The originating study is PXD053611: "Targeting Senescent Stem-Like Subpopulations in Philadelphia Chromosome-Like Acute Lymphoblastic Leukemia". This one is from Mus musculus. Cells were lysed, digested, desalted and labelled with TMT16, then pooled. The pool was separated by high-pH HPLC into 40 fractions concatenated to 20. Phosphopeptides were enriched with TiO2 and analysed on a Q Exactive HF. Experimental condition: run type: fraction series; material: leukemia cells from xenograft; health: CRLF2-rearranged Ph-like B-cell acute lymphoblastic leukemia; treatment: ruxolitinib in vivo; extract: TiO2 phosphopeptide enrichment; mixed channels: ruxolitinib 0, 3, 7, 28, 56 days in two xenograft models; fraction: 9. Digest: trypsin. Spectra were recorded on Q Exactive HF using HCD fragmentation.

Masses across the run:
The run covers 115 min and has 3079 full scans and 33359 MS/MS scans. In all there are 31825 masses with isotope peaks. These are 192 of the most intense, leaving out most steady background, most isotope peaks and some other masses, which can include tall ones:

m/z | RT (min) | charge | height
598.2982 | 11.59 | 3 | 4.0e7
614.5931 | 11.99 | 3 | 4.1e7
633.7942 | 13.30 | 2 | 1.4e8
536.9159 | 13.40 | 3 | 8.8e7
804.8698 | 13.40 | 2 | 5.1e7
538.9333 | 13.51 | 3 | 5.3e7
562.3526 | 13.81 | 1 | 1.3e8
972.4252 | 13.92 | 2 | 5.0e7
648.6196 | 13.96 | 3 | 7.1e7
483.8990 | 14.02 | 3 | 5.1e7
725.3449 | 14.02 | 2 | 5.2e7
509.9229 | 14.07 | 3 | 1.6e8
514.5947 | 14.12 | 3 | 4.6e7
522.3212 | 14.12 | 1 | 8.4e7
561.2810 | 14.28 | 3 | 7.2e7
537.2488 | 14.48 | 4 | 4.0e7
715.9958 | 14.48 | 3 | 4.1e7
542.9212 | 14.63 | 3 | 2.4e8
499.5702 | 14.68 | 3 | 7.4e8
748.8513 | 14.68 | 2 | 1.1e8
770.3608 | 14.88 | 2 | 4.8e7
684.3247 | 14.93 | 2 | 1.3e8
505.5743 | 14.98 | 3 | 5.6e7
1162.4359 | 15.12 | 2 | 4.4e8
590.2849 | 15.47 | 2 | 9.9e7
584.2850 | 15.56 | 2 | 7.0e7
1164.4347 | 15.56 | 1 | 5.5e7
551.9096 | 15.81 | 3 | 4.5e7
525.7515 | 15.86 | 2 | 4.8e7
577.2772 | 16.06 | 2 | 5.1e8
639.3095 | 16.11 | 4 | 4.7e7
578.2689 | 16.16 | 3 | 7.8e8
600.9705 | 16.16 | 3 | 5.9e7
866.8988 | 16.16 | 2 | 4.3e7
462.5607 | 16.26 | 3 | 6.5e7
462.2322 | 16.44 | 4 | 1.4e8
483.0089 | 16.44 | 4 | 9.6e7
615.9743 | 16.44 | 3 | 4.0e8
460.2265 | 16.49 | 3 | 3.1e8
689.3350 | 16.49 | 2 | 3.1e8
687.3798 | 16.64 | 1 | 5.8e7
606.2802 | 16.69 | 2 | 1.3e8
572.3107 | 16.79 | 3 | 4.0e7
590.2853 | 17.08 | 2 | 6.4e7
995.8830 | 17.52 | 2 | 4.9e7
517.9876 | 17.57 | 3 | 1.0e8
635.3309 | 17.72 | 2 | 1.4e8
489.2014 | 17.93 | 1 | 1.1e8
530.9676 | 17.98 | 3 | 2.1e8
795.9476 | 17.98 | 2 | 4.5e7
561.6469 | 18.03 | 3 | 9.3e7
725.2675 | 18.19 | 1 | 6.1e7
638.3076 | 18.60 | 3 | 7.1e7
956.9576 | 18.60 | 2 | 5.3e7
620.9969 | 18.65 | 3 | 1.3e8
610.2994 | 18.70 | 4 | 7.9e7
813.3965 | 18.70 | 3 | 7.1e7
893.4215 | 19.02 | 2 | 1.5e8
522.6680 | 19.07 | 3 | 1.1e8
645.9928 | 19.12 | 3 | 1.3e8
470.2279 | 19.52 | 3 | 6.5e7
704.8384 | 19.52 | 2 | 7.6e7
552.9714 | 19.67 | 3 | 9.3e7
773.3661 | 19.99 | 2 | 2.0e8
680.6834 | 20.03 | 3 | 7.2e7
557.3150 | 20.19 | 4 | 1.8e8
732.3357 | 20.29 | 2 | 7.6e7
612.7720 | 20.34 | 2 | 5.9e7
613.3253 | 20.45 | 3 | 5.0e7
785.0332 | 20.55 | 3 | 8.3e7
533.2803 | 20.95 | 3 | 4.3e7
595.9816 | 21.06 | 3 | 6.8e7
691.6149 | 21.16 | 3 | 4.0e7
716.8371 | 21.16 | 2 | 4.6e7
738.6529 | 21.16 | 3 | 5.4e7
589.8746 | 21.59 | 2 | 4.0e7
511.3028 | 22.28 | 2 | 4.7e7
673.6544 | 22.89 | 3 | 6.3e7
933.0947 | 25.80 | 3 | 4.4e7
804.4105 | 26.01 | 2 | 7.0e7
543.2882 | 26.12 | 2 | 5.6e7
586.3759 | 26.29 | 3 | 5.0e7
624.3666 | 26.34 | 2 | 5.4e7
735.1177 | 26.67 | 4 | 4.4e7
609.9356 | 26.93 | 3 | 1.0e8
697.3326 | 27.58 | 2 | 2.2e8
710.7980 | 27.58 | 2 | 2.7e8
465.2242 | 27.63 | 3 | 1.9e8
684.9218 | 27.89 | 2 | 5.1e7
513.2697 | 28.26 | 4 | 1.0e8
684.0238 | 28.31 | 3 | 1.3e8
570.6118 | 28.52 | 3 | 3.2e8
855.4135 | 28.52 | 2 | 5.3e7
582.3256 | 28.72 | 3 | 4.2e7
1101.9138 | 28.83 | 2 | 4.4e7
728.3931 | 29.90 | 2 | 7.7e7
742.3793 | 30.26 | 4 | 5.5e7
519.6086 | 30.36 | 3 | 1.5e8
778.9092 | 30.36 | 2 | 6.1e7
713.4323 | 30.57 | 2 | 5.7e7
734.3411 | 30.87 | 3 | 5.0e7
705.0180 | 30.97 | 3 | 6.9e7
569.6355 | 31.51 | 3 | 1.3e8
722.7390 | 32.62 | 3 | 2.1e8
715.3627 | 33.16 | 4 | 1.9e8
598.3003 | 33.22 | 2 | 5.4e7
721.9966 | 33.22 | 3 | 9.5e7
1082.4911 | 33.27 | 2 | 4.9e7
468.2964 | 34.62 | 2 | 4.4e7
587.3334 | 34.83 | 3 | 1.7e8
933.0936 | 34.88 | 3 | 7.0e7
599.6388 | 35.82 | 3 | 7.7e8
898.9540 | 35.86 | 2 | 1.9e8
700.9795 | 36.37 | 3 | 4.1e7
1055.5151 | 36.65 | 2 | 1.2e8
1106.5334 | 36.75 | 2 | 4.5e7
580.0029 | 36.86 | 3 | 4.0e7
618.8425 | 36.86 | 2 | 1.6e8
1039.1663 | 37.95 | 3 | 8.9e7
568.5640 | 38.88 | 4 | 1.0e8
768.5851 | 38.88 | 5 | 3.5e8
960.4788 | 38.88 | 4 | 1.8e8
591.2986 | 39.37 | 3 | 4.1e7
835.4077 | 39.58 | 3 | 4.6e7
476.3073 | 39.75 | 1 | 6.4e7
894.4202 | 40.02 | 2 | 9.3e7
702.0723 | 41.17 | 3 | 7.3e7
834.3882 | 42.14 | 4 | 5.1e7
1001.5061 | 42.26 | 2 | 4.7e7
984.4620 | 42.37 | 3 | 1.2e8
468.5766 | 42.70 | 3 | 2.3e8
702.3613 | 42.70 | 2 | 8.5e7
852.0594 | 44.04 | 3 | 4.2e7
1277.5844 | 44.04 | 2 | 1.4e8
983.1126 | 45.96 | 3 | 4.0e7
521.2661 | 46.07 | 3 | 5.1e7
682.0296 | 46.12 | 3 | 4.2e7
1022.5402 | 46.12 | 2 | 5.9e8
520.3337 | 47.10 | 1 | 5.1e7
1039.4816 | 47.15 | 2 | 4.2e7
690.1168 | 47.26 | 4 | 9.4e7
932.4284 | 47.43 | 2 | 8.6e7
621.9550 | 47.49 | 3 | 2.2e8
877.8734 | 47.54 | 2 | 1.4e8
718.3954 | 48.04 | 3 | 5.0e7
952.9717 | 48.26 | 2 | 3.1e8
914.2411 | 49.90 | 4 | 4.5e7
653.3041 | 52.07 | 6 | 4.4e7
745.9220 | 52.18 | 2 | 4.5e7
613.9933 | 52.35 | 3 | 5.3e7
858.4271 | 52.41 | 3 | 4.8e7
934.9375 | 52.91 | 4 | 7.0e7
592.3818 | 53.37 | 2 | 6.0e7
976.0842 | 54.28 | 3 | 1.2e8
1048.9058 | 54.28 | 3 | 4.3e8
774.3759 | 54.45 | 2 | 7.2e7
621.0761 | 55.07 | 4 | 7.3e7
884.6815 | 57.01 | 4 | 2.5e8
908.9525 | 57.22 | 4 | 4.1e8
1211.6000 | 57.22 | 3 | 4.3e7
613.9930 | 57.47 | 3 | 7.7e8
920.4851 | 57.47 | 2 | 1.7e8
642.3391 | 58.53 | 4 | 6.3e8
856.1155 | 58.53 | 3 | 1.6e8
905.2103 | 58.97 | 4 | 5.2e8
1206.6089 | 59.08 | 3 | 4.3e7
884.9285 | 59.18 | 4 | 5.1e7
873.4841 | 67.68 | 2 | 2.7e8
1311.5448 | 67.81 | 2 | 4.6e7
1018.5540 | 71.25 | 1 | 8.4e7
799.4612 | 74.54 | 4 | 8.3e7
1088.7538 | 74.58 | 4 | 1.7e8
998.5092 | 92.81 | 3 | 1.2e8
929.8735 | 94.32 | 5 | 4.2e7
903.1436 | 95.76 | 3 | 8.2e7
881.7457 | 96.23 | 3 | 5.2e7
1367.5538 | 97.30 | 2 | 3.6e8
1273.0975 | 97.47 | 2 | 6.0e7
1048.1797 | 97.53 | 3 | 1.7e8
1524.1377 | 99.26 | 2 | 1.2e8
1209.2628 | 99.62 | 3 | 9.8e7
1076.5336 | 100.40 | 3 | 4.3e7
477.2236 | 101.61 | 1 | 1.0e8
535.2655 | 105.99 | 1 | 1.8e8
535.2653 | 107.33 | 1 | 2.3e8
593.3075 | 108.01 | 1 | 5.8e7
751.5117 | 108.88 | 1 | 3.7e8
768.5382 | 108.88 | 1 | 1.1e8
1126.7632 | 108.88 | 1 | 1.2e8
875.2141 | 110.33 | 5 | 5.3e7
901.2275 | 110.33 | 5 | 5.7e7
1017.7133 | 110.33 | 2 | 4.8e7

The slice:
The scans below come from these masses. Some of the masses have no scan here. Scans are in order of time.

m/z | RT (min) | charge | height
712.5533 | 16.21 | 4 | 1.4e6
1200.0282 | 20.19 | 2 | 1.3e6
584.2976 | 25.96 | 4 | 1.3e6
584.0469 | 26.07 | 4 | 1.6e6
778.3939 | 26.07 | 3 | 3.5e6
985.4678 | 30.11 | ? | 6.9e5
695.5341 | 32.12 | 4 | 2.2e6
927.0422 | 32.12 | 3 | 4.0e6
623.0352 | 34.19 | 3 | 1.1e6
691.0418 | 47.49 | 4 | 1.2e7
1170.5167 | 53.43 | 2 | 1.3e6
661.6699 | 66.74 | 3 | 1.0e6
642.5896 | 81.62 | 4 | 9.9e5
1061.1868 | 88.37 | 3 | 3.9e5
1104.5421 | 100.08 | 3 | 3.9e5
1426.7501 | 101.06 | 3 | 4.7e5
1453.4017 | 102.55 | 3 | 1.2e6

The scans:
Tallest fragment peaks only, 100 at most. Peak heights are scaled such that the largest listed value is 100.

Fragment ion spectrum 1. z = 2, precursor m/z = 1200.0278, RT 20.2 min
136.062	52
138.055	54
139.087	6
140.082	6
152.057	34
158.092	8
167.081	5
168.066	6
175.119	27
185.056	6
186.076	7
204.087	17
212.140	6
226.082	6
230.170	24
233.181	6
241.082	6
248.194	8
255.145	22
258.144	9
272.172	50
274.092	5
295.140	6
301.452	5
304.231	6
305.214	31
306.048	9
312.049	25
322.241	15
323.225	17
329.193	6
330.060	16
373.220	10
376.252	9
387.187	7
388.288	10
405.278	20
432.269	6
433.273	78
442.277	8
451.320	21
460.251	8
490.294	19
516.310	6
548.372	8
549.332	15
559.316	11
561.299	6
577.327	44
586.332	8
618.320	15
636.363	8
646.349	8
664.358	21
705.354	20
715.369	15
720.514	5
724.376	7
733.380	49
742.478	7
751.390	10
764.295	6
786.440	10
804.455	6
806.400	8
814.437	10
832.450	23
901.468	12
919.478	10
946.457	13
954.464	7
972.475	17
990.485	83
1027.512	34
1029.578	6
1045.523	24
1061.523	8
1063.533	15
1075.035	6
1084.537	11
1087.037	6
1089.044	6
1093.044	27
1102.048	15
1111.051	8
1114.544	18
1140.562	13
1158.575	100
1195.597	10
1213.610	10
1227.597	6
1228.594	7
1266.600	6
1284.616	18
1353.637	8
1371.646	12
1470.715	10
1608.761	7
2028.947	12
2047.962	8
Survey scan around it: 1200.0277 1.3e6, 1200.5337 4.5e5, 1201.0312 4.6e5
Fragment annotation: y12 1158.575; y10 990.485; b1 433.273; y2 272.172; b5-H3PO4 733.380; b3 577.327; tag ion 305.214; y1 175.119; b6-H3PO4 832.450; y2-NH3 255.145; b4 664.358; a1 405.278; y7 705.354; b2 490.294; y14-H3PO4 1284.616; y10-H2O 972.475; y6 618.320; a3 549.332; y12-H2O 1140.562; y15-H3PO4 1371.646; b3-H2O 559.316; y3 373.220; b7-H3PO4 919.478; y16-H3PO4 1470.715; y11 1061.523; y1-NH3 158.092; a4 636.363; y8 806.400; b4-H2O 646.349; y4 460.251; y13-H3PO4 isotope 1228.594; internal TSTP 387.187; y5 561.299; y13-H3PO4 1227.597
Rank 1: (+304.21)-QGSSS(+79.97)VSGS(+79.97)PAPSTSGTSTPR (fairly high, 85%) or (+304.21)-QGSSSVS(+79.97)GS(+79.97)PAPSTSGTSTPR (very low, 10%)
The fragments leave the site open.

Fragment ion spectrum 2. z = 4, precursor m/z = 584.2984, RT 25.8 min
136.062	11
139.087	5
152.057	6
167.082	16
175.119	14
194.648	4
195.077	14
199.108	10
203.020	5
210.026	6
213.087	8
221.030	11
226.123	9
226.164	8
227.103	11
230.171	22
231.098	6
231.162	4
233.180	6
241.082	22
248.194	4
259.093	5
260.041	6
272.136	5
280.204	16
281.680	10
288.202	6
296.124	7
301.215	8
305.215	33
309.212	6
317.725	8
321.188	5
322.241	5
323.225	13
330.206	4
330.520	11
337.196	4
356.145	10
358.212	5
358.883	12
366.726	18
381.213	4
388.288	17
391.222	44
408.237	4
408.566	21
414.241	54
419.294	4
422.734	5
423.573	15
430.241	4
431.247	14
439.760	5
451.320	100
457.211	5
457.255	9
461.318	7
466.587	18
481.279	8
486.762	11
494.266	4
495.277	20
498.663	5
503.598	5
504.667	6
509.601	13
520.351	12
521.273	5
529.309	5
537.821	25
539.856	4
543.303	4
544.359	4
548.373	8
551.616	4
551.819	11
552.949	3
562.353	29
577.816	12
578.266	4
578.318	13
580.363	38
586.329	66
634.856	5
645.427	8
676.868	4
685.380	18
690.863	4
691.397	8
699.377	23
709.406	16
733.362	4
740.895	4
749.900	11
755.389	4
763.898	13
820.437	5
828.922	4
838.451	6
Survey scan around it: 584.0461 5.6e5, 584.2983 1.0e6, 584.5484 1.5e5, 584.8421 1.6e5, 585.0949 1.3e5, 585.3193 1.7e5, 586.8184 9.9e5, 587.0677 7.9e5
Fragment annotation: y1 451.320; b7-H3PO4++ 586.329; y2 580.363; tag ion 305.215; y2-H2O 562.353; b9-H3PO4++ 699.377; b5++ 495.277; b3++ 366.726; y3 709.406; b4++ 431.247; b10-H3PO4++ 763.898; b5-NH3++ 486.762; b6++ 551.819; b5+++ 330.520; y2-H2O++ 281.680; internal PEE 356.145; y3-H2O 691.397; y1++ 226.164; b1 461.318; y4 838.451; b2++ 309.212; b8-H3PO4++ 634.856; y4-H2O 820.437; b4-NH3++ 422.734; b3-NH3++ 358.212; b1++ 231.162; b6-NH3++ 543.303
Rank 1: (+304.21)-RRDEQLS(+79.97)PEEEEK(+304.21) selected as M+1 (high, 99%)

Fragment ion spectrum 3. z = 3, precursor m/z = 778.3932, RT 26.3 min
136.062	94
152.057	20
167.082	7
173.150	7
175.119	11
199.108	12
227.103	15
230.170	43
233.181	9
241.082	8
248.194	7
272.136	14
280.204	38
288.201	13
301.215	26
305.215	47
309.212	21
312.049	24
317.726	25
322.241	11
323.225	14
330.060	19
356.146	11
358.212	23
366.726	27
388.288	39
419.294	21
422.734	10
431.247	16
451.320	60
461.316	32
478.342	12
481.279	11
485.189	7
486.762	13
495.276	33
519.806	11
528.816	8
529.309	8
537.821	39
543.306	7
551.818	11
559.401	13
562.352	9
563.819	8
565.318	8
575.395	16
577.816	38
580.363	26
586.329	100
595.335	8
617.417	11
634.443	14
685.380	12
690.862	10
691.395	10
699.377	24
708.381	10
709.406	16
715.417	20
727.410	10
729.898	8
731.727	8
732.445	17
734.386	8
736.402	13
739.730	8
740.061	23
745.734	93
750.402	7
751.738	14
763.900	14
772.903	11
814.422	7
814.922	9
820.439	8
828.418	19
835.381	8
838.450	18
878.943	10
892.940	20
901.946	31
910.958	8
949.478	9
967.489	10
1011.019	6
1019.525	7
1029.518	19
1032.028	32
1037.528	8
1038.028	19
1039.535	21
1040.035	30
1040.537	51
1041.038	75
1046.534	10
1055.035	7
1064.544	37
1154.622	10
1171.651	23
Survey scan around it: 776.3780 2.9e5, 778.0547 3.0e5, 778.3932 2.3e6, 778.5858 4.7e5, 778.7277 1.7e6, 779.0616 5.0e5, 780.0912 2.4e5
Fragment annotation: b7-H3PO4++ 586.329; precursor-H3PO4+++ 745.734; y1 451.320; tag ion 305.215; y6 1064.544; b5++ 495.276; b1 461.316; b3++ 366.726; y2 580.363; b9-H3PO4++ 699.377; b3-NH3++ 358.212; b7-H3PO4 1171.651; b2++ 309.212; b12-H3PO4++ 892.940; b3-NH3 715.417; b11-H3PO4++ 828.418; y4 838.450; b3 732.445; b4++ 431.247; y3 709.406; b10-H3PO4++ 763.900; b5-NH3++ 486.762; b2 617.417; internal PEE 356.146; b6++ 551.818; b4-NH3++ 422.734; y5 967.489; y6-H2O 1046.534; y3-H2O 691.395; y2-H2O 562.352; y5-H2O 949.478; y4-H2O 820.439; internal PEEE 485.189; b6-NH3++ 543.306
Rank 1: (+304.21)-RRDEQLS(+79.97)PEEEEK(+304.21) (high, 99%)

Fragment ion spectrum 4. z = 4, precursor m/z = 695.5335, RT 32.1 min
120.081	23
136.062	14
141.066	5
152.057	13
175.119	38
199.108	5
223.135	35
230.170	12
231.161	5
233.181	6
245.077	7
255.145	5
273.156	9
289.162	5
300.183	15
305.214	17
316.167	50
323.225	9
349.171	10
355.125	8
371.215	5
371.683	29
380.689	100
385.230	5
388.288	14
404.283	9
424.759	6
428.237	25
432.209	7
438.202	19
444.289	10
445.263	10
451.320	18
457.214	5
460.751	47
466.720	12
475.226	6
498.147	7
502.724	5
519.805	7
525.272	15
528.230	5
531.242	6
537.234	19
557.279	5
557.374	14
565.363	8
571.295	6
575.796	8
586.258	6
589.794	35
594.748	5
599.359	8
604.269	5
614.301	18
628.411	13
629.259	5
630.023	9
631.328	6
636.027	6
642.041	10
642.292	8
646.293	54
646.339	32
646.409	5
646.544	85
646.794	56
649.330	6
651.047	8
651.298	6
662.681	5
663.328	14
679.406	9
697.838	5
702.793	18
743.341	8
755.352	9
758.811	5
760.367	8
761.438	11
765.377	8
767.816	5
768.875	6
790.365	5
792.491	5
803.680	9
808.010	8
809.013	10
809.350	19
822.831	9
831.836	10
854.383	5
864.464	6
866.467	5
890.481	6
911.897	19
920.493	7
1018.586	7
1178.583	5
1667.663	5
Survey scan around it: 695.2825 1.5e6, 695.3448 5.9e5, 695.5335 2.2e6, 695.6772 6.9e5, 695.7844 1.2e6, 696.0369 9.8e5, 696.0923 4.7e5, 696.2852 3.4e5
Fragment annotation: y7++ 380.689; y6++ 316.167; y1 175.119; y4++ 223.135; y7-H2O++ 371.683; y4-NH3 428.237; imm(F) 120.081; y10-H3PO4++ 537.234; y8++ 438.202; y6-NH3 614.301; tag ion 305.214; b2-NH3 557.374; b3-NH3 628.411; y4 445.263; b3++ 323.225; y7 760.367; y7-NH3 743.341; y6 631.328; y3-NH3 371.215; y9++ 502.724; b1++ 231.161; y11-H3PO4++ 594.748; y5-NH3 557.279
Rank 1: [+304.2071]-RIAC[+58.0055]DEEFS[+79.9663]DS[+79.9663]EDEGEGGRR (fairly high, 90%)

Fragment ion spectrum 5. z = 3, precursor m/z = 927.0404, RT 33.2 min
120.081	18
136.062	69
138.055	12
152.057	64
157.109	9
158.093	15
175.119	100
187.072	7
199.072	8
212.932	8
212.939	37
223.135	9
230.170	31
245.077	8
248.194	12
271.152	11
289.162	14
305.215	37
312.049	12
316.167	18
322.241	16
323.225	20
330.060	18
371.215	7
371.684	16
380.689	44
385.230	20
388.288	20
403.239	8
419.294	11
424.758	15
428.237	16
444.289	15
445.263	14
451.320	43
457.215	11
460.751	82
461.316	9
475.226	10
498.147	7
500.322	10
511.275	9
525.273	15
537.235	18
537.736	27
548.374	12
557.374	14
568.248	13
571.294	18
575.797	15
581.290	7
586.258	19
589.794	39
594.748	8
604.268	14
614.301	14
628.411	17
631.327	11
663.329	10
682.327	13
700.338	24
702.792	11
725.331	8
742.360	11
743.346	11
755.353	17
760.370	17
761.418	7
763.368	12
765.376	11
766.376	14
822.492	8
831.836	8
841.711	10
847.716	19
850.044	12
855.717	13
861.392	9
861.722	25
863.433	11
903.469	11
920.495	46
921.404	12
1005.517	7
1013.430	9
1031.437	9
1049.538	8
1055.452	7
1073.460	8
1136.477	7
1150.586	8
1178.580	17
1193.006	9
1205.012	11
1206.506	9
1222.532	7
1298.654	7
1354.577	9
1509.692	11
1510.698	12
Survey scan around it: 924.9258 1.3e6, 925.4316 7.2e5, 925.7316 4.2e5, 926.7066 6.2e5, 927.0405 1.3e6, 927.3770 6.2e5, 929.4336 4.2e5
Same neutral mass as scan 4, at another charge. Shared peaks include that scan's b3++, y1, y4, y4++, y6, y6++, y7 and y7++.
Fragment annotation: y1 175.119; y7++ 380.689; tag ion 305.215; b3++ 323.225; y10-H3PO4++ 537.235; y6++ 316.167; imm(F) 120.081; y7 760.370; b3-NH3 628.411; y4-NH3 428.237; y7-H2O++ 371.684; y1-NH3 158.093; y4 445.263; b2-NH3 557.374; y6-NH3 614.301; b5-H2O 903.469; y7-H2O 742.360; y7-NH3 743.346; internal GGR 271.152; y6 631.327; b1 461.316; y1-H2O 157.109; y4++ 223.135; y10-H3PO4 1073.460; y11-H3PO4++ 594.748; y3-NH3 371.215
Rank 1: [+304.2071]-RIAC[+58.0055]DEEFS[+79.9663]DS[+79.9663]EDEGEGGRR (fairly high, 90%)

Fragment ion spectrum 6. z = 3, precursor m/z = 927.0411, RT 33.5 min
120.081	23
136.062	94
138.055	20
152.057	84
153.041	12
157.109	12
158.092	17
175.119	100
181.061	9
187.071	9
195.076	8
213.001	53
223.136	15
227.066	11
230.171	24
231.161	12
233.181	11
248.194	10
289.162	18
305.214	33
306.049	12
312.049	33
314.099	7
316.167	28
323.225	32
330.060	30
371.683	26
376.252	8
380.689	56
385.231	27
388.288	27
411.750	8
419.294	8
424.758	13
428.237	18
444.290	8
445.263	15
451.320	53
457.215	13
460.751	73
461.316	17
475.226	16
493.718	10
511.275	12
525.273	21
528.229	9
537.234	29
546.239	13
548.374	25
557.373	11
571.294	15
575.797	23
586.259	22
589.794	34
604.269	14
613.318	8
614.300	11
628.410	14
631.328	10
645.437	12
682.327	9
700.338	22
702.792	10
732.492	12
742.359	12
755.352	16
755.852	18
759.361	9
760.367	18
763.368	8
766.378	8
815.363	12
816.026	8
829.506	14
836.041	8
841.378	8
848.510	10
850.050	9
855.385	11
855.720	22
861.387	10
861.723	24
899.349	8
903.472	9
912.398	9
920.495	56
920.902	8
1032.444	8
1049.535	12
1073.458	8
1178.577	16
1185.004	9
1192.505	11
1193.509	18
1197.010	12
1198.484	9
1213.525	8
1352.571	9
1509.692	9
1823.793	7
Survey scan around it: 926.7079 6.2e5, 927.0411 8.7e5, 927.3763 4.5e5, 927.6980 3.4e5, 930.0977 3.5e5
Same precursor as scan 5 and at about the same time. The peaks in common include that scan's b3++, y1, y4, y4++, y6, y6++, y7 and y7++.
Fragment annotation: y1 175.119; y7++ 380.689; tag ion 305.214; b3++ 323.225; y10-H3PO4++ 537.234; y6++ 316.167; y7-H2O++ 371.683; imm(F) 120.081; y4-NH3 428.237; y7 760.367; y1-NH3 158.092; b1 461.316; y4++ 223.136; y4 445.263; b3-NH3 628.410; y7-H2O 742.359; b1++ 231.161; b3 645.437; y1-H2O 157.109; b2-NH3 557.373; y6-NH3 614.300; y9-H2O++ 493.718; y6 631.328; b5-H2O 903.472; y10-H3PO4 1073.458; y6-H2O 613.318
Rank 1: [+304.2071]-RIAC[+58.0055]DEEFS[+79.9663]DS[+79.9663]EDEGEGGRR (fairly high, 90%)

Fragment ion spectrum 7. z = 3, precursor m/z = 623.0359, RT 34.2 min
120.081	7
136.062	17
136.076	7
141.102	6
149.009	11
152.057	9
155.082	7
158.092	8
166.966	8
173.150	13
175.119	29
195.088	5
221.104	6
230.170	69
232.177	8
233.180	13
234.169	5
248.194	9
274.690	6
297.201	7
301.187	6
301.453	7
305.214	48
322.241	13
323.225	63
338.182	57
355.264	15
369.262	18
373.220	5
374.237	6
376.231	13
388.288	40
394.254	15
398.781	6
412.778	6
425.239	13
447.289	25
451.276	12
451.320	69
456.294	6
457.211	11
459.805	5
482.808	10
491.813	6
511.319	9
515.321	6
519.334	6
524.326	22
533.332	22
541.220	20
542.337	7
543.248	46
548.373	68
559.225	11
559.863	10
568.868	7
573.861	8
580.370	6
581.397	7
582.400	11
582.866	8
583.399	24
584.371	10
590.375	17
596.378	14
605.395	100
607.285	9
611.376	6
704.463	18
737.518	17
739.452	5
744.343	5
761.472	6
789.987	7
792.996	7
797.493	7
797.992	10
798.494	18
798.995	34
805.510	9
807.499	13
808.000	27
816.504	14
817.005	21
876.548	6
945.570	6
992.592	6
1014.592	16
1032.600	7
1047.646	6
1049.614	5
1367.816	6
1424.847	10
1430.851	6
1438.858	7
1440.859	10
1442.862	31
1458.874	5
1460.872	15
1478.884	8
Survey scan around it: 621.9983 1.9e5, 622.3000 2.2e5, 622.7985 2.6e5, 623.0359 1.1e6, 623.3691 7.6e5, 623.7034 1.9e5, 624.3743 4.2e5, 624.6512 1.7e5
Fragment annotation: y3 605.395; y1 451.320; y2 548.373; tag ion 305.214; b3-H3PO4++ 447.289; b5-H3PO4++ 533.332; b1++ 369.262; y4 704.463; precursor-H3PO4+++ 590.375; b1 737.518; y5-H2O++ 394.254; b4-H3PO4++ 482.808; y5 805.510; b6-H3PO4++ 582.866; y8-H3PO4 1032.600; b2++ 412.778; y6 876.548; y7-H3PO4 945.570; y2++ 274.690; b7-H3PO4++ 611.376
Rank 1: (+304.21)-K(+304.21)SS(+79.97)ATVGPK(+304.21) (high, 98%)

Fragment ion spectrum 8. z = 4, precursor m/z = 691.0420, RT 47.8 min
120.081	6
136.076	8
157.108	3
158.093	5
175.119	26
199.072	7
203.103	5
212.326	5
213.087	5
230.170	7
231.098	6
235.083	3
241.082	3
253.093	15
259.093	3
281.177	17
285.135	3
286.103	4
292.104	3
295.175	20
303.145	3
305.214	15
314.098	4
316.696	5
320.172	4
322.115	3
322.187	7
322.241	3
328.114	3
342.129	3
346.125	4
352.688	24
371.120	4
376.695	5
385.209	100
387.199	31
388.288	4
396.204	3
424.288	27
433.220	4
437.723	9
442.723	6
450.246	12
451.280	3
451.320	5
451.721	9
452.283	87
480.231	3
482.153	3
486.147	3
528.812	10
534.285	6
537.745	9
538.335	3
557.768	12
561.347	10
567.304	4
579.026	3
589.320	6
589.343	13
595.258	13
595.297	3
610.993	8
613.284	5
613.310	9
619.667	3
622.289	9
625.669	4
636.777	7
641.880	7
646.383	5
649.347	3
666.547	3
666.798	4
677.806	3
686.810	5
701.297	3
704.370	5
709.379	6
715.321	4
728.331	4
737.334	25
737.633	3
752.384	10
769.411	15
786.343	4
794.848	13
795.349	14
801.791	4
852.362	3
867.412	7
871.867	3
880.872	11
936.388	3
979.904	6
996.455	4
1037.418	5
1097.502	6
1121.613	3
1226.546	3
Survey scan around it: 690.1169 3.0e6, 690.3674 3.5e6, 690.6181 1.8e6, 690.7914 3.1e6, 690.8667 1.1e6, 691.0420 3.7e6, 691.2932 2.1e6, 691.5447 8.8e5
Fragment annotation: y5++ 385.209; b1 452.283; b4-H3PO4++ 387.199; a1 424.288; y1 175.119; y11++ 737.334; b3++ 352.688; b2++ 295.175; y5 769.411; internal HD 253.093; tag ion 305.214; y12++ isotope 795.349; b2 589.343; y12++ 794.848; b8-H3PO4++ 595.258; y3 450.246; y8++ 557.768; y14++ 880.872; y5-NH3 752.384; a2 561.347; b5-H3PO4++ 451.721; b7-H3PO4++ 537.745; y9++ 622.289; imm(Y) 136.076; y6-NH3 867.412; y2 322.187; y16-H3PO4++ 979.904; y8-NH3 1097.502; y6++ 442.723; internal TE 231.098; y4-NH3 589.320; imm(F) 120.081; y5-NH3++ 376.695; internal TE-CO 203.103; y17-H3PO4++ 1037.418; y1-NH3 158.093; y10++ 686.810; y9-H2O++ 613.284; internal TE-H2O 213.087; b3 704.370; y7-NH3 996.455; y11-H2O++ 728.331; internal DTE 346.125; internal YR 320.172; y3-NH3 433.220; y10-H2O++ 677.806; y9-NH3 1226.546; internal YRQF 595.297; y13++ 852.362; y15-H2O++ 936.388; internal DTE-H2O 328.114; b6-H3PO4++ 480.231; internal EE 259.093; y1-H2O 157.108; y14-H2O++ 871.867; internal EE-H2O 241.082
Rank 1: (+304.21)-FHDS(+79.97)EGDDTEETEDYRQFR selected as M+1 (high, 99%)

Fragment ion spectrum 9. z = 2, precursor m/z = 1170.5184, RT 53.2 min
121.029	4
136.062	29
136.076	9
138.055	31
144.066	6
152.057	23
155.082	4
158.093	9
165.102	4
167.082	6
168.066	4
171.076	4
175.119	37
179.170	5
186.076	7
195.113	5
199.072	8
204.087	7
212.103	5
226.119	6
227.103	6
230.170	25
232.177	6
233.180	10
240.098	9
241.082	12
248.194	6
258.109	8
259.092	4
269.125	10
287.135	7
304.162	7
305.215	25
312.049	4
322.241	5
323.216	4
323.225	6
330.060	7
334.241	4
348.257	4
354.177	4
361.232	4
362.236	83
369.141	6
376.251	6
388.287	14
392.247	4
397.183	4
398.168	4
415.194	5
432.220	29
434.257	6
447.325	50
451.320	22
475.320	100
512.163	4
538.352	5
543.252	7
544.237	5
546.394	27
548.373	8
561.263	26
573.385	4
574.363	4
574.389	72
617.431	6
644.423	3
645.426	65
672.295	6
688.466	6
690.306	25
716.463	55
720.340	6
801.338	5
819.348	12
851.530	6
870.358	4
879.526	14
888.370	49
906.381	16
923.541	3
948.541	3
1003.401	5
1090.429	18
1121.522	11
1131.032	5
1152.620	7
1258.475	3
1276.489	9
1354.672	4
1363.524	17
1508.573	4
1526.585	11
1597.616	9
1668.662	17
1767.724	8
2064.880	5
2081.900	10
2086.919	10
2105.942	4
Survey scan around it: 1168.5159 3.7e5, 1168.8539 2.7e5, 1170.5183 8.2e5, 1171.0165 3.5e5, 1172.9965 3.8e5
Fragment annotation: b2 475.320; b1 362.236; b3 574.389; b4 645.426; b5 716.463; a2 447.325; y7-H3PO4 888.370; y1 175.119; y3 432.220; a3 546.394; y4 561.263; y5 690.306; tag ion 305.215; y9-H3PO4 1090.429; y12-H3PO4 1363.524; y15-H3PO4 1668.662; b6 879.526; internal EE-H2O 241.082; y6 819.348; y13-H3PO4 1526.585; precursor-H3PO4++ 1121.522; imm(Y) 136.076; y14-H3PO4 1597.616; y11-H3PO4 1276.489; y1-NH3 158.093; internal EQ-H2O 240.098; internal EQ 258.109; y16-H3PO4 1767.724; y2-NH3 287.135; y2 304.162; y4-H2O 543.252; b9 1152.620; a6 851.530; a4 617.431; a5 688.466; y5-H2O 672.295; y3-NH3 415.194; y6-H2O 801.338; y4-NH3 544.237; y8-H3PO4 1003.401; a1 334.241; b11 1354.672; internal EE 259.092; b7-H2O 948.541
Rank 1: (+304.21)-GLVAAYSGESDS(+79.97)EEEQER (fairly high, 90%) or (+304.21)-GLVAAYSGES(+79.97)DSEEEQER (very low, 10%)
The fragments leave the site open.

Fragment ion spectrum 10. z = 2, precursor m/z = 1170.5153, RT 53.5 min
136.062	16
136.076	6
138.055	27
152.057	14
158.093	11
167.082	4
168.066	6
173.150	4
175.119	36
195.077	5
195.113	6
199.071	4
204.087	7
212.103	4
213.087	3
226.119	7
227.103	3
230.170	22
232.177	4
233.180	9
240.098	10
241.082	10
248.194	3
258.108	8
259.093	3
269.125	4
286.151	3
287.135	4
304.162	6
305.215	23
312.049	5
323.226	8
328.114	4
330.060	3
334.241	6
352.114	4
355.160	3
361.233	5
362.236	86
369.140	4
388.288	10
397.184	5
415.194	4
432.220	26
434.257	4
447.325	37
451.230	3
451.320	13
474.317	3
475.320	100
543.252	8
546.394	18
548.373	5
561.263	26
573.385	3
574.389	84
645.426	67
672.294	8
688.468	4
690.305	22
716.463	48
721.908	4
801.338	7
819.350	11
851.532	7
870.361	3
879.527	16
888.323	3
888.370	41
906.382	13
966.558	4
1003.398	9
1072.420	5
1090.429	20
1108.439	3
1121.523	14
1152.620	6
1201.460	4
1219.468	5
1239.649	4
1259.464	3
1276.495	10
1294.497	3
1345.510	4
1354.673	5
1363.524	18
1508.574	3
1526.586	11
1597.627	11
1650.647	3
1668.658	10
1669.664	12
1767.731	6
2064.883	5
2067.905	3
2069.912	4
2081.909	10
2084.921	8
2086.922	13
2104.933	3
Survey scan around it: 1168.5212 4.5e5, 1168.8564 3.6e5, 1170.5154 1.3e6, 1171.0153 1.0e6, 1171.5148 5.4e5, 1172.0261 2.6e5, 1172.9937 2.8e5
The same precursor as scan 9 and at about the same time. The peaks in common include that scan's b9, b11, y1, y2, y3, y4, y5 and y6.
Fragment annotation: b2 475.320; b1 362.236; b3 574.389; b4 645.426; b5 716.463; y7-H3PO4 888.370; a2 447.325; y1 175.119; y3 432.220; y4 561.263; tag ion 305.215; y5 690.305; y9-H3PO4 1090.429; a3 546.394; y12-H3PO4 1363.524; b6 879.527; precursor-H3PO4++ 1121.523; y15-H3PO4 isotope 1669.664; y14-H3PO4 1597.627; y13-H3PO4 1526.586; y6 819.350; y1-NH3 158.093; y15-H3PO4 1668.658; internal EE-H2O 241.082; internal EQ-H2O 240.098; y11-H3PO4 1276.495; y8-H3PO4 1003.398; y4-H2O 543.252; y5-H2O 672.294; internal EQ 258.108; a6 851.532; y6-H2O 801.338; b9 1152.620; y16-H3PO4 1767.731; a1 334.241; imm(Y) 136.076; y2 304.162; y10-H3PO4 1219.468; b11 1354.673; y3-NH3 415.194; y2-NH3 287.135; a5 688.468; b7 966.558; b10 1239.649; internal EE 259.093; y2-H2O 286.151
Rank 1: (+304.21)-GLVAAYSGESDS(+79.97)EEEQER (high, 98%)

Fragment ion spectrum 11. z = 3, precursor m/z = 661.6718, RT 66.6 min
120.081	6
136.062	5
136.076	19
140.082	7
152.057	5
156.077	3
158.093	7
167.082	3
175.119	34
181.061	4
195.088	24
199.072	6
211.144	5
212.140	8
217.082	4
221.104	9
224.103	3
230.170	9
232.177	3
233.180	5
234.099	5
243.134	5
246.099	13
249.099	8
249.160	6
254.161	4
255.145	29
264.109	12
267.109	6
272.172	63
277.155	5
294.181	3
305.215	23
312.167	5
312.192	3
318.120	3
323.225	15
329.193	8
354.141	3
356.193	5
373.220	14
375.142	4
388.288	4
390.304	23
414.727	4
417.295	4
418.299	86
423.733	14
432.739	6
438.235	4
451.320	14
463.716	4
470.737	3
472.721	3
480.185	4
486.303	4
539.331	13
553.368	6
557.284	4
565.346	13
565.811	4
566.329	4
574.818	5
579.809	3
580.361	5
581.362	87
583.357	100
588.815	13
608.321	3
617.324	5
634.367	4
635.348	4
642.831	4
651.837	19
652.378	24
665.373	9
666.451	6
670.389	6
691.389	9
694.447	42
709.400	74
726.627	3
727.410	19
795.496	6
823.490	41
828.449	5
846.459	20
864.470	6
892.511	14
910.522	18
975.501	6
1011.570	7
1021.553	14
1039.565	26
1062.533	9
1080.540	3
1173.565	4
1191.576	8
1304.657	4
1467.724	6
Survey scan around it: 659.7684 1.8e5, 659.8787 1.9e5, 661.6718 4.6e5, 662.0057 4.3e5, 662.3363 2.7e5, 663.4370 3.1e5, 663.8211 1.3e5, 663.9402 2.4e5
Fragment annotation: y5 583.357; b2 581.362; b1 418.299; y7-H3PO4 709.400; y2 272.172; b3 694.447; b4 823.490; y1 175.119; y2-NH3 255.145; b6 1039.565; internal HG 195.088; y6-H3PO4 652.378; a1 390.304; tag ion 305.215; y8-H3PO4 846.459; b9-H3PO4++ 651.837; imm(Y) 136.076; b5 910.522; b6-H2O 1021.553; y8-H3PO4++ 423.733; y3 373.220; b5-H2O 892.511; b7++ 588.815; y5-H2O 565.346; y10-H3PO4 1062.533; internal EH-H2O 249.099; y11-H3PO4 1191.576; a6 1011.570; y1-NH3 158.093; a3 666.451; y9-H3PO4 975.501; internal YL-CO 249.160; internal ES-H2O 199.072; a2 553.368; internal EH 267.109; y13-H3PO4 1467.724; a4 795.496; y3-NH3 356.193; b8++ 617.324; internal PL 211.144; internal YL 277.155; internal LE 243.134; y4 486.303; y8-H2O++ 463.716; internal ES 217.082; y12-H3PO4 1304.657; y2-H2O 254.161; y5-NH3 566.329; internal PLT 312.192; b8-H2O++ 608.321; b7-H2O++ 579.809; y8++ 472.721; internal SEH 354.141; internal PLT-H2O 294.181
Rank 1: (+304.21)-IYLESEHGS(+79.97)PLTPR (high, 99%)

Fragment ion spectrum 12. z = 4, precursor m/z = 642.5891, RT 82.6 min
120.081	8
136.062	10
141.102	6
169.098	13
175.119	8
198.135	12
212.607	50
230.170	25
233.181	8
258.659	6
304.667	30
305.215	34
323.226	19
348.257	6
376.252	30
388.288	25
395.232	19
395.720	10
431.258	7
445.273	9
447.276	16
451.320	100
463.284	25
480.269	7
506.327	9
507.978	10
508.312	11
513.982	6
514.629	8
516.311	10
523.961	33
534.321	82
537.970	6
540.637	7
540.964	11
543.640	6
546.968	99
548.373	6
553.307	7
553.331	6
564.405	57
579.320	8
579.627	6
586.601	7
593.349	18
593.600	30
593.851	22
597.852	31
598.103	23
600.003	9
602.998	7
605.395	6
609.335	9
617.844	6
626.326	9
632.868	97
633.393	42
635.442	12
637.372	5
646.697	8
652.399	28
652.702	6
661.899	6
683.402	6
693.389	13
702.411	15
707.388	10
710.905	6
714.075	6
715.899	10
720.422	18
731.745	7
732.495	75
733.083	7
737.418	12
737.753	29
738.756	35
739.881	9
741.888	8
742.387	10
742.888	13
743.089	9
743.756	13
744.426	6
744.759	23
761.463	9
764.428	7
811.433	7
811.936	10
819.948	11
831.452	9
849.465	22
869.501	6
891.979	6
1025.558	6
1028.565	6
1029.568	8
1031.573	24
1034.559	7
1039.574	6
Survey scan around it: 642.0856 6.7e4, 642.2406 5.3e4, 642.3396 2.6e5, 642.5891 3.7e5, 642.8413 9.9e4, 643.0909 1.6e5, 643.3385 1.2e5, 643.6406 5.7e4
Fragment annotation: y1 451.320; b4 633.393; tag ion 305.215; b5 720.422; b5-H2O 702.411; imm(F) 120.081; precursor-H3PO4++++ 617.844; a4 605.395; y12-H3PO4++ 1025.558; y2 548.373
Rank 1: [+304.2071]-GGLTSPIFC[+58.0055]S[+79.9663]T[+79.9663]K[+304.2071]PK[+304.2071] selected as M+1 (very low, 30%) or [+304.2071]-GGLTS[+79.9663]PIFC[+58.0055]S[+79.9663]TK[+304.2071]PK[+304.2071] selected as M+1 (very low, 10%) or other (low, 60%)
The fragments leave the site open.

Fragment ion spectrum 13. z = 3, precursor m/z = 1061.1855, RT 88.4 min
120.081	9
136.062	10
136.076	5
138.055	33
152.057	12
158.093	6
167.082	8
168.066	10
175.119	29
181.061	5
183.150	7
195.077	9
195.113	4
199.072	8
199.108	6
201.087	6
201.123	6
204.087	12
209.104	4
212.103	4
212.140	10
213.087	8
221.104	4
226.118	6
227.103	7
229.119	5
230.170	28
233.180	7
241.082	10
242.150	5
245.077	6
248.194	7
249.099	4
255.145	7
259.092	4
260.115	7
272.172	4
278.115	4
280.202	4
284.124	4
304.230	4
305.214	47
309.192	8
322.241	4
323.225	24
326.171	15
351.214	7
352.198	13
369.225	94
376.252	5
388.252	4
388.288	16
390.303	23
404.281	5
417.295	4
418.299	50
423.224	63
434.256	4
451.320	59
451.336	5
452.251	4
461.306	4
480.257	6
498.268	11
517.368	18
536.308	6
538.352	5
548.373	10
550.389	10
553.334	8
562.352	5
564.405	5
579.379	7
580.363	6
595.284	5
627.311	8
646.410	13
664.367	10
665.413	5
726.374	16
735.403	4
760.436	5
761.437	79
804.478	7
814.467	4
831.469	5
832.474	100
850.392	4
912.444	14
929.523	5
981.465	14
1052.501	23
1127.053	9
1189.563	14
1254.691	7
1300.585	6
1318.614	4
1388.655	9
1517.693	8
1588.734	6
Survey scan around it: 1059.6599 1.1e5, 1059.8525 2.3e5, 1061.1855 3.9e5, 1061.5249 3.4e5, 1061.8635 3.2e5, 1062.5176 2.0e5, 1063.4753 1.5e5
Fragment annotation: b5 832.474; y3 369.225; b4 761.437; internal PPID 423.224; b1 418.299; tag ion 305.214; y1 175.119; y10-H3PO4 1052.501; a1 390.303; b2 517.368; y6 726.374; internal PID 326.171; y11-H3PO4 1189.563; y9-H3PO4 981.465; y8 912.444; y3-NH3 352.198; b3 646.410; y4 498.268; internal EE-H2O 241.082; internal PPIDLQ 664.367; b18-NH3++ 1127.053; y13-H3PO4 1388.655; y14-H3PO4 1517.693; y5 627.311; y2-NH3 255.145; y3-H2O 351.214; internal EP 227.103; b9 1254.691; a5 804.478; y4-H2O 480.257; y1-NH3 158.093; internal VE-CO 201.123; internal PPIDL 536.308; internal ED 245.077; internal AE 201.087; internal EP-CO 199.108; y15-H3PO4 1588.734; b6 929.523; y11-H3PO4++ 595.284; internal LQ 242.150; internal VE 229.119; internal EE 259.092; internal HA 209.104; internal DAP 284.124; b5-H2O 814.467; internal PP 195.113; y2 272.172
Rank 1: (+304.21)-IVEDAPPIDLQAEAQHAS(+79.97)GEVEEPPR (high, 99%)

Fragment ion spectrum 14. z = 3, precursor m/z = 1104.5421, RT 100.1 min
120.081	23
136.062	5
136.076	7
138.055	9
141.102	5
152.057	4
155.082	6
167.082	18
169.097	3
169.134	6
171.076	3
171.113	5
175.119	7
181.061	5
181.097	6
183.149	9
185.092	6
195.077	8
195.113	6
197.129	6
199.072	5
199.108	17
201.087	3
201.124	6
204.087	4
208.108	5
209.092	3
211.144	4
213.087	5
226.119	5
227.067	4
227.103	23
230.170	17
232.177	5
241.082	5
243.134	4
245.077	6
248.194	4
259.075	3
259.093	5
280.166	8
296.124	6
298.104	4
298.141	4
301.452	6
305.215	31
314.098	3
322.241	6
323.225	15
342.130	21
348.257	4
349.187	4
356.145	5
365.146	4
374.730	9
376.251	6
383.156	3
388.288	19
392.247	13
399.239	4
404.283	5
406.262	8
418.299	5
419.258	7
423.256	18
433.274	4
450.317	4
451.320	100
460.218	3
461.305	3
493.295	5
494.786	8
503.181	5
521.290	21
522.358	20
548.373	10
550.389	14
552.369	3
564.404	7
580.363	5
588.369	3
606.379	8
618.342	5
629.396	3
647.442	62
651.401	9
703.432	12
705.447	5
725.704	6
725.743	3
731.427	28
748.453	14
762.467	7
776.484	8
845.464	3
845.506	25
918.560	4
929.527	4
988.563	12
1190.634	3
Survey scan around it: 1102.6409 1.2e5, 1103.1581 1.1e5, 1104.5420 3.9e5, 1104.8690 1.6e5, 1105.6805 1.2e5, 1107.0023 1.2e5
Fragment annotation: y1 451.320; y3 647.442; tag ion 305.215; b4 731.427; imm(F) 120.081; b2 521.290; internal PED 342.130; y2 550.389; b1 392.247; a4 703.432; y6 988.563; y6++ 494.786; y4 762.467; b3 618.342; a2 493.295; internal EPE 356.145; b6 929.527; b8 1190.634; internal PTFN 460.218
Rank 1: (+304.21)-SEPLPTFNQFS(+79.97)PISS(+79.97)PEPEDPVK(+304.21) selected as M+1 (low, 50%) or (+304.21)-SEPLPTFNQFSPIS(+79.97)S(+79.97)PEPEDPVK(+304.21) selected as M+1 (very low, 20%) or (+304.21)-SEPLPTFNQFS(+79.97)PIS(+79.97)SPEPEDPVK(+304.21) selected as M+1 (very low, 15%)
The fragments leave the site open.

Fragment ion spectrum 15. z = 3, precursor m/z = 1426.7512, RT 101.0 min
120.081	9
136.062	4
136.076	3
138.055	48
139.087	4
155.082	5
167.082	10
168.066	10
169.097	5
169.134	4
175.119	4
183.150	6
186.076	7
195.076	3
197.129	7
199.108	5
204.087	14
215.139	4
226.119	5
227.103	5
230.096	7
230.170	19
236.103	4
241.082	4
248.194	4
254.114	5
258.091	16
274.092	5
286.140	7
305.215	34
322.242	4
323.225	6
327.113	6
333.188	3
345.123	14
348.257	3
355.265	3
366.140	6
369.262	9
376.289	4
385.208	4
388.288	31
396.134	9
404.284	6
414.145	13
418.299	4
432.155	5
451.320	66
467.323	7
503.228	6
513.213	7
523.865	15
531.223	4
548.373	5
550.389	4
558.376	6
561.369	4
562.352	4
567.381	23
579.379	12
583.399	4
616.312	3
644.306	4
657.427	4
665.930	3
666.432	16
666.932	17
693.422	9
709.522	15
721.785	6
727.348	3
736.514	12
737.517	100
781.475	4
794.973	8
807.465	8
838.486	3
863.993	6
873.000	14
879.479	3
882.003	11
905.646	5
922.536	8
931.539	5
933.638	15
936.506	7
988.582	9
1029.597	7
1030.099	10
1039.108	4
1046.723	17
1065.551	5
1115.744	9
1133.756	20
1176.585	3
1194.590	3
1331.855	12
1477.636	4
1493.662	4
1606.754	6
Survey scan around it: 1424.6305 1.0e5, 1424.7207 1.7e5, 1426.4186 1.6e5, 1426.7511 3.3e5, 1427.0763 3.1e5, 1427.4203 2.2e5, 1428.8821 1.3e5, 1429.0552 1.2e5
Fragment annotation: b1 737.517; y1 451.320; tag ion 305.215; b5++ 567.381; b5 1133.756; b7++ isotope 666.932; b4 1046.723; b7++ 666.432; a1 709.522; b3 933.638; b4++ 523.865; y2 579.379; b7 1331.855; b14-H2O++ 1030.099; b1++ 369.262; b5-H2O 1115.744; y3 693.422; b13++ 988.582; y4 807.465; internal SPT 286.140; internal PV 197.129; y5 936.506; b3++ 467.323; b5-H2O++ 558.376; y11-H3PO4 1606.754; y6 1065.551; internal PT 199.108; a3 905.646; y2-NH3 562.352; y10-H3PO4 1493.662; b7-H2O++ 657.427; internal PV-CO 169.134; y2-H2O 561.369; internal GDLV 385.208; internal IT 215.139; y7 1194.590; y7-H2O 1176.585
Rank 1: [+304.2071]-K[+304.2071]PVLSPTPC[+58.0055]SSVITIGDLVLDS[+79.9663]DEEENNQK[+304.2071] (fairly high, 85%) or other (very low, 15%)

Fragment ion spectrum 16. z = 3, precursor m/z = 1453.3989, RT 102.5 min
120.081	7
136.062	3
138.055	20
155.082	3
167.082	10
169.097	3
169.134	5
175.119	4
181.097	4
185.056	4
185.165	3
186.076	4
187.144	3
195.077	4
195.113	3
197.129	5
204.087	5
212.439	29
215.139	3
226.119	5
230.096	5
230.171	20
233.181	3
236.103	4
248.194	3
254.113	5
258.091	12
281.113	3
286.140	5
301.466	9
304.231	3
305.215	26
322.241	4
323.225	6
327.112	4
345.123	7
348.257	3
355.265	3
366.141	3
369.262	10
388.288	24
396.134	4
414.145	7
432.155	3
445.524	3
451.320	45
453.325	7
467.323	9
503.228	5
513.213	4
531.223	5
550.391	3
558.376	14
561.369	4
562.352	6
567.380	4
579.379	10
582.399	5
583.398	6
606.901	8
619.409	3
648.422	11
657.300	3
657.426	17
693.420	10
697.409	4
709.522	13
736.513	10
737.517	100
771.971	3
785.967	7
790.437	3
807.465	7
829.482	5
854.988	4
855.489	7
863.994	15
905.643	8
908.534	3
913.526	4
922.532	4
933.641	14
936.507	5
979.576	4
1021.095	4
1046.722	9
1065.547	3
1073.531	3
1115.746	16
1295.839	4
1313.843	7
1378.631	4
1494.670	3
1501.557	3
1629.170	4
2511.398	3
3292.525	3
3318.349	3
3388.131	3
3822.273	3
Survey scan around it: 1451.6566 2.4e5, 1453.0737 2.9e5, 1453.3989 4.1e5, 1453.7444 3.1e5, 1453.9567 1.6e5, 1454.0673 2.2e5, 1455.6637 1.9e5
Relative to scan 15, the neutral mass is about 79.94 Da heavier. Shared peaks include scan 15's b3++, b4, y1, y2, y3, y4, y5 and y6.
Fragment annotation: b1 737.517; y1 451.320; tag ion 305.215; b7-H3PO4++ 657.426; b5-H3PO4 1115.746; b5-H3PO4++ 558.376; b3 933.641; a1 709.522; y3 693.420; b1++ 369.262; y2 579.379; b4 1046.722; b3++ 467.323; a3 905.643; b6-H3PO4++ 606.901; b7-H3PO4 1313.843; y4 807.465; y2-NH3 562.352; internal IGD 286.140; internal PV-CO 169.134; y5 936.507; internal PV 197.129; b7-H2O++ 697.409; y2-H2O 561.369; b13-H3PO4++ 979.576; y9-H3PO4 1378.631; internal IT 215.139; internal IT-CO 187.144; y6 1065.547; y4-NH3 790.437
Rank 1: [+304.2071]-K[+304.2071]PVLS[+79.9663]PTPC[+58.0055]SSVITIGDLVLDS[+79.9663]DEEENNQK[+304.2071] (medium, 65%) or [+304.2071]-K[+304.2071]PVLS[+79.9663]PTPC[+58.0055]SSVIT[+79.9663]IGDLVLDSDEEENNQK[+304.2071] (very low, 10%) or [+304.2071]-K[+304.2071]PVLS[+79.9663]PTPC[+58.0055]SS[+79.9663]VITIGDLVLDSDEEENNQK[+304.2071] (very low, 5%) or [+304.2071]-K[+304.2071]PVLS[+79.9663]PTPC[+58.0055]S[+79.9663]SVITIGDLVLDSDEEENNQK[+304.2071] (very low, 5%) or other (very low, 15%)
The fragments leave the site open.

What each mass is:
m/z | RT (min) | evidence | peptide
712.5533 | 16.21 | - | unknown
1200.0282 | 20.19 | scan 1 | (+304.21)-QGSSS(+79.97)VSGS(+79.97)PAPSTSGTSTPR (site uncertain)
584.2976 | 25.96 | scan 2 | (+304.21)-RRDEQLS(+79.97)PEEEEK(+304.21) selected as M+1
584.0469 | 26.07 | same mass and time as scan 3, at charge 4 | (+304.21)-RRDEQLS(+79.97)PEEEEK(+304.21)
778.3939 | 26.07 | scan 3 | (+304.21)-RRDEQLS(+79.97)PEEEEK(+304.21)
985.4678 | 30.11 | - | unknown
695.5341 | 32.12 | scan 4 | [+304.2071]-RIAC[+58.0055]DEEFS[+79.9663]DS[+79.9663]EDEGEGGRR
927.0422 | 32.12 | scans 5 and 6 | [+304.2071]-RIAC[+58.0055]DEEFS[+79.9663]DS[+79.9663]EDEGEGGRR
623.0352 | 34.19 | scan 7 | (+304.21)-K(+304.21)SS(+79.97)ATVGPK(+304.21)
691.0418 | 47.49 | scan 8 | (+304.21)-FHDS(+79.97)EGDDTEETEDYRQFR selected as M+1
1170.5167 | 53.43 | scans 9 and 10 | (+304.21)-GLVAAYSGESDS(+79.97)EEEQER
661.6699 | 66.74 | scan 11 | (+304.21)-IYLESEHGS(+79.97)PLTPR
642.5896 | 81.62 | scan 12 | [+304.2071]-GGLTSPIFC[+58.0055]S[+79.9663]T[+79.9663]K[+304.2071]PK[+304.2071] selected as M+1 (only a guess)
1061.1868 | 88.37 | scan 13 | (+304.21)-IVEDAPPIDLQAEAQHAS(+79.97)GEVEEPPR
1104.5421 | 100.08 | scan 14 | (+304.21)-SEPLPTFNQFS(+79.97)PISS(+79.97)PEPEDPVK(+304.21) selected as M+1 (site uncertain)
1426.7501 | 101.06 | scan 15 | [+304.2071]-K[+304.2071]PVLSPTPC[+58.0055]SSVITIGDLVLDS[+79.9663]DEEENNQK[+304.2071]
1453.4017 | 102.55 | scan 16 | [+304.2071]-K[+304.2071]PVLS[+79.9663]PTPC[+58.0055]SSVITIGDLVLDS[+79.9663]DEEENNQK[+304.2071] (site uncertain)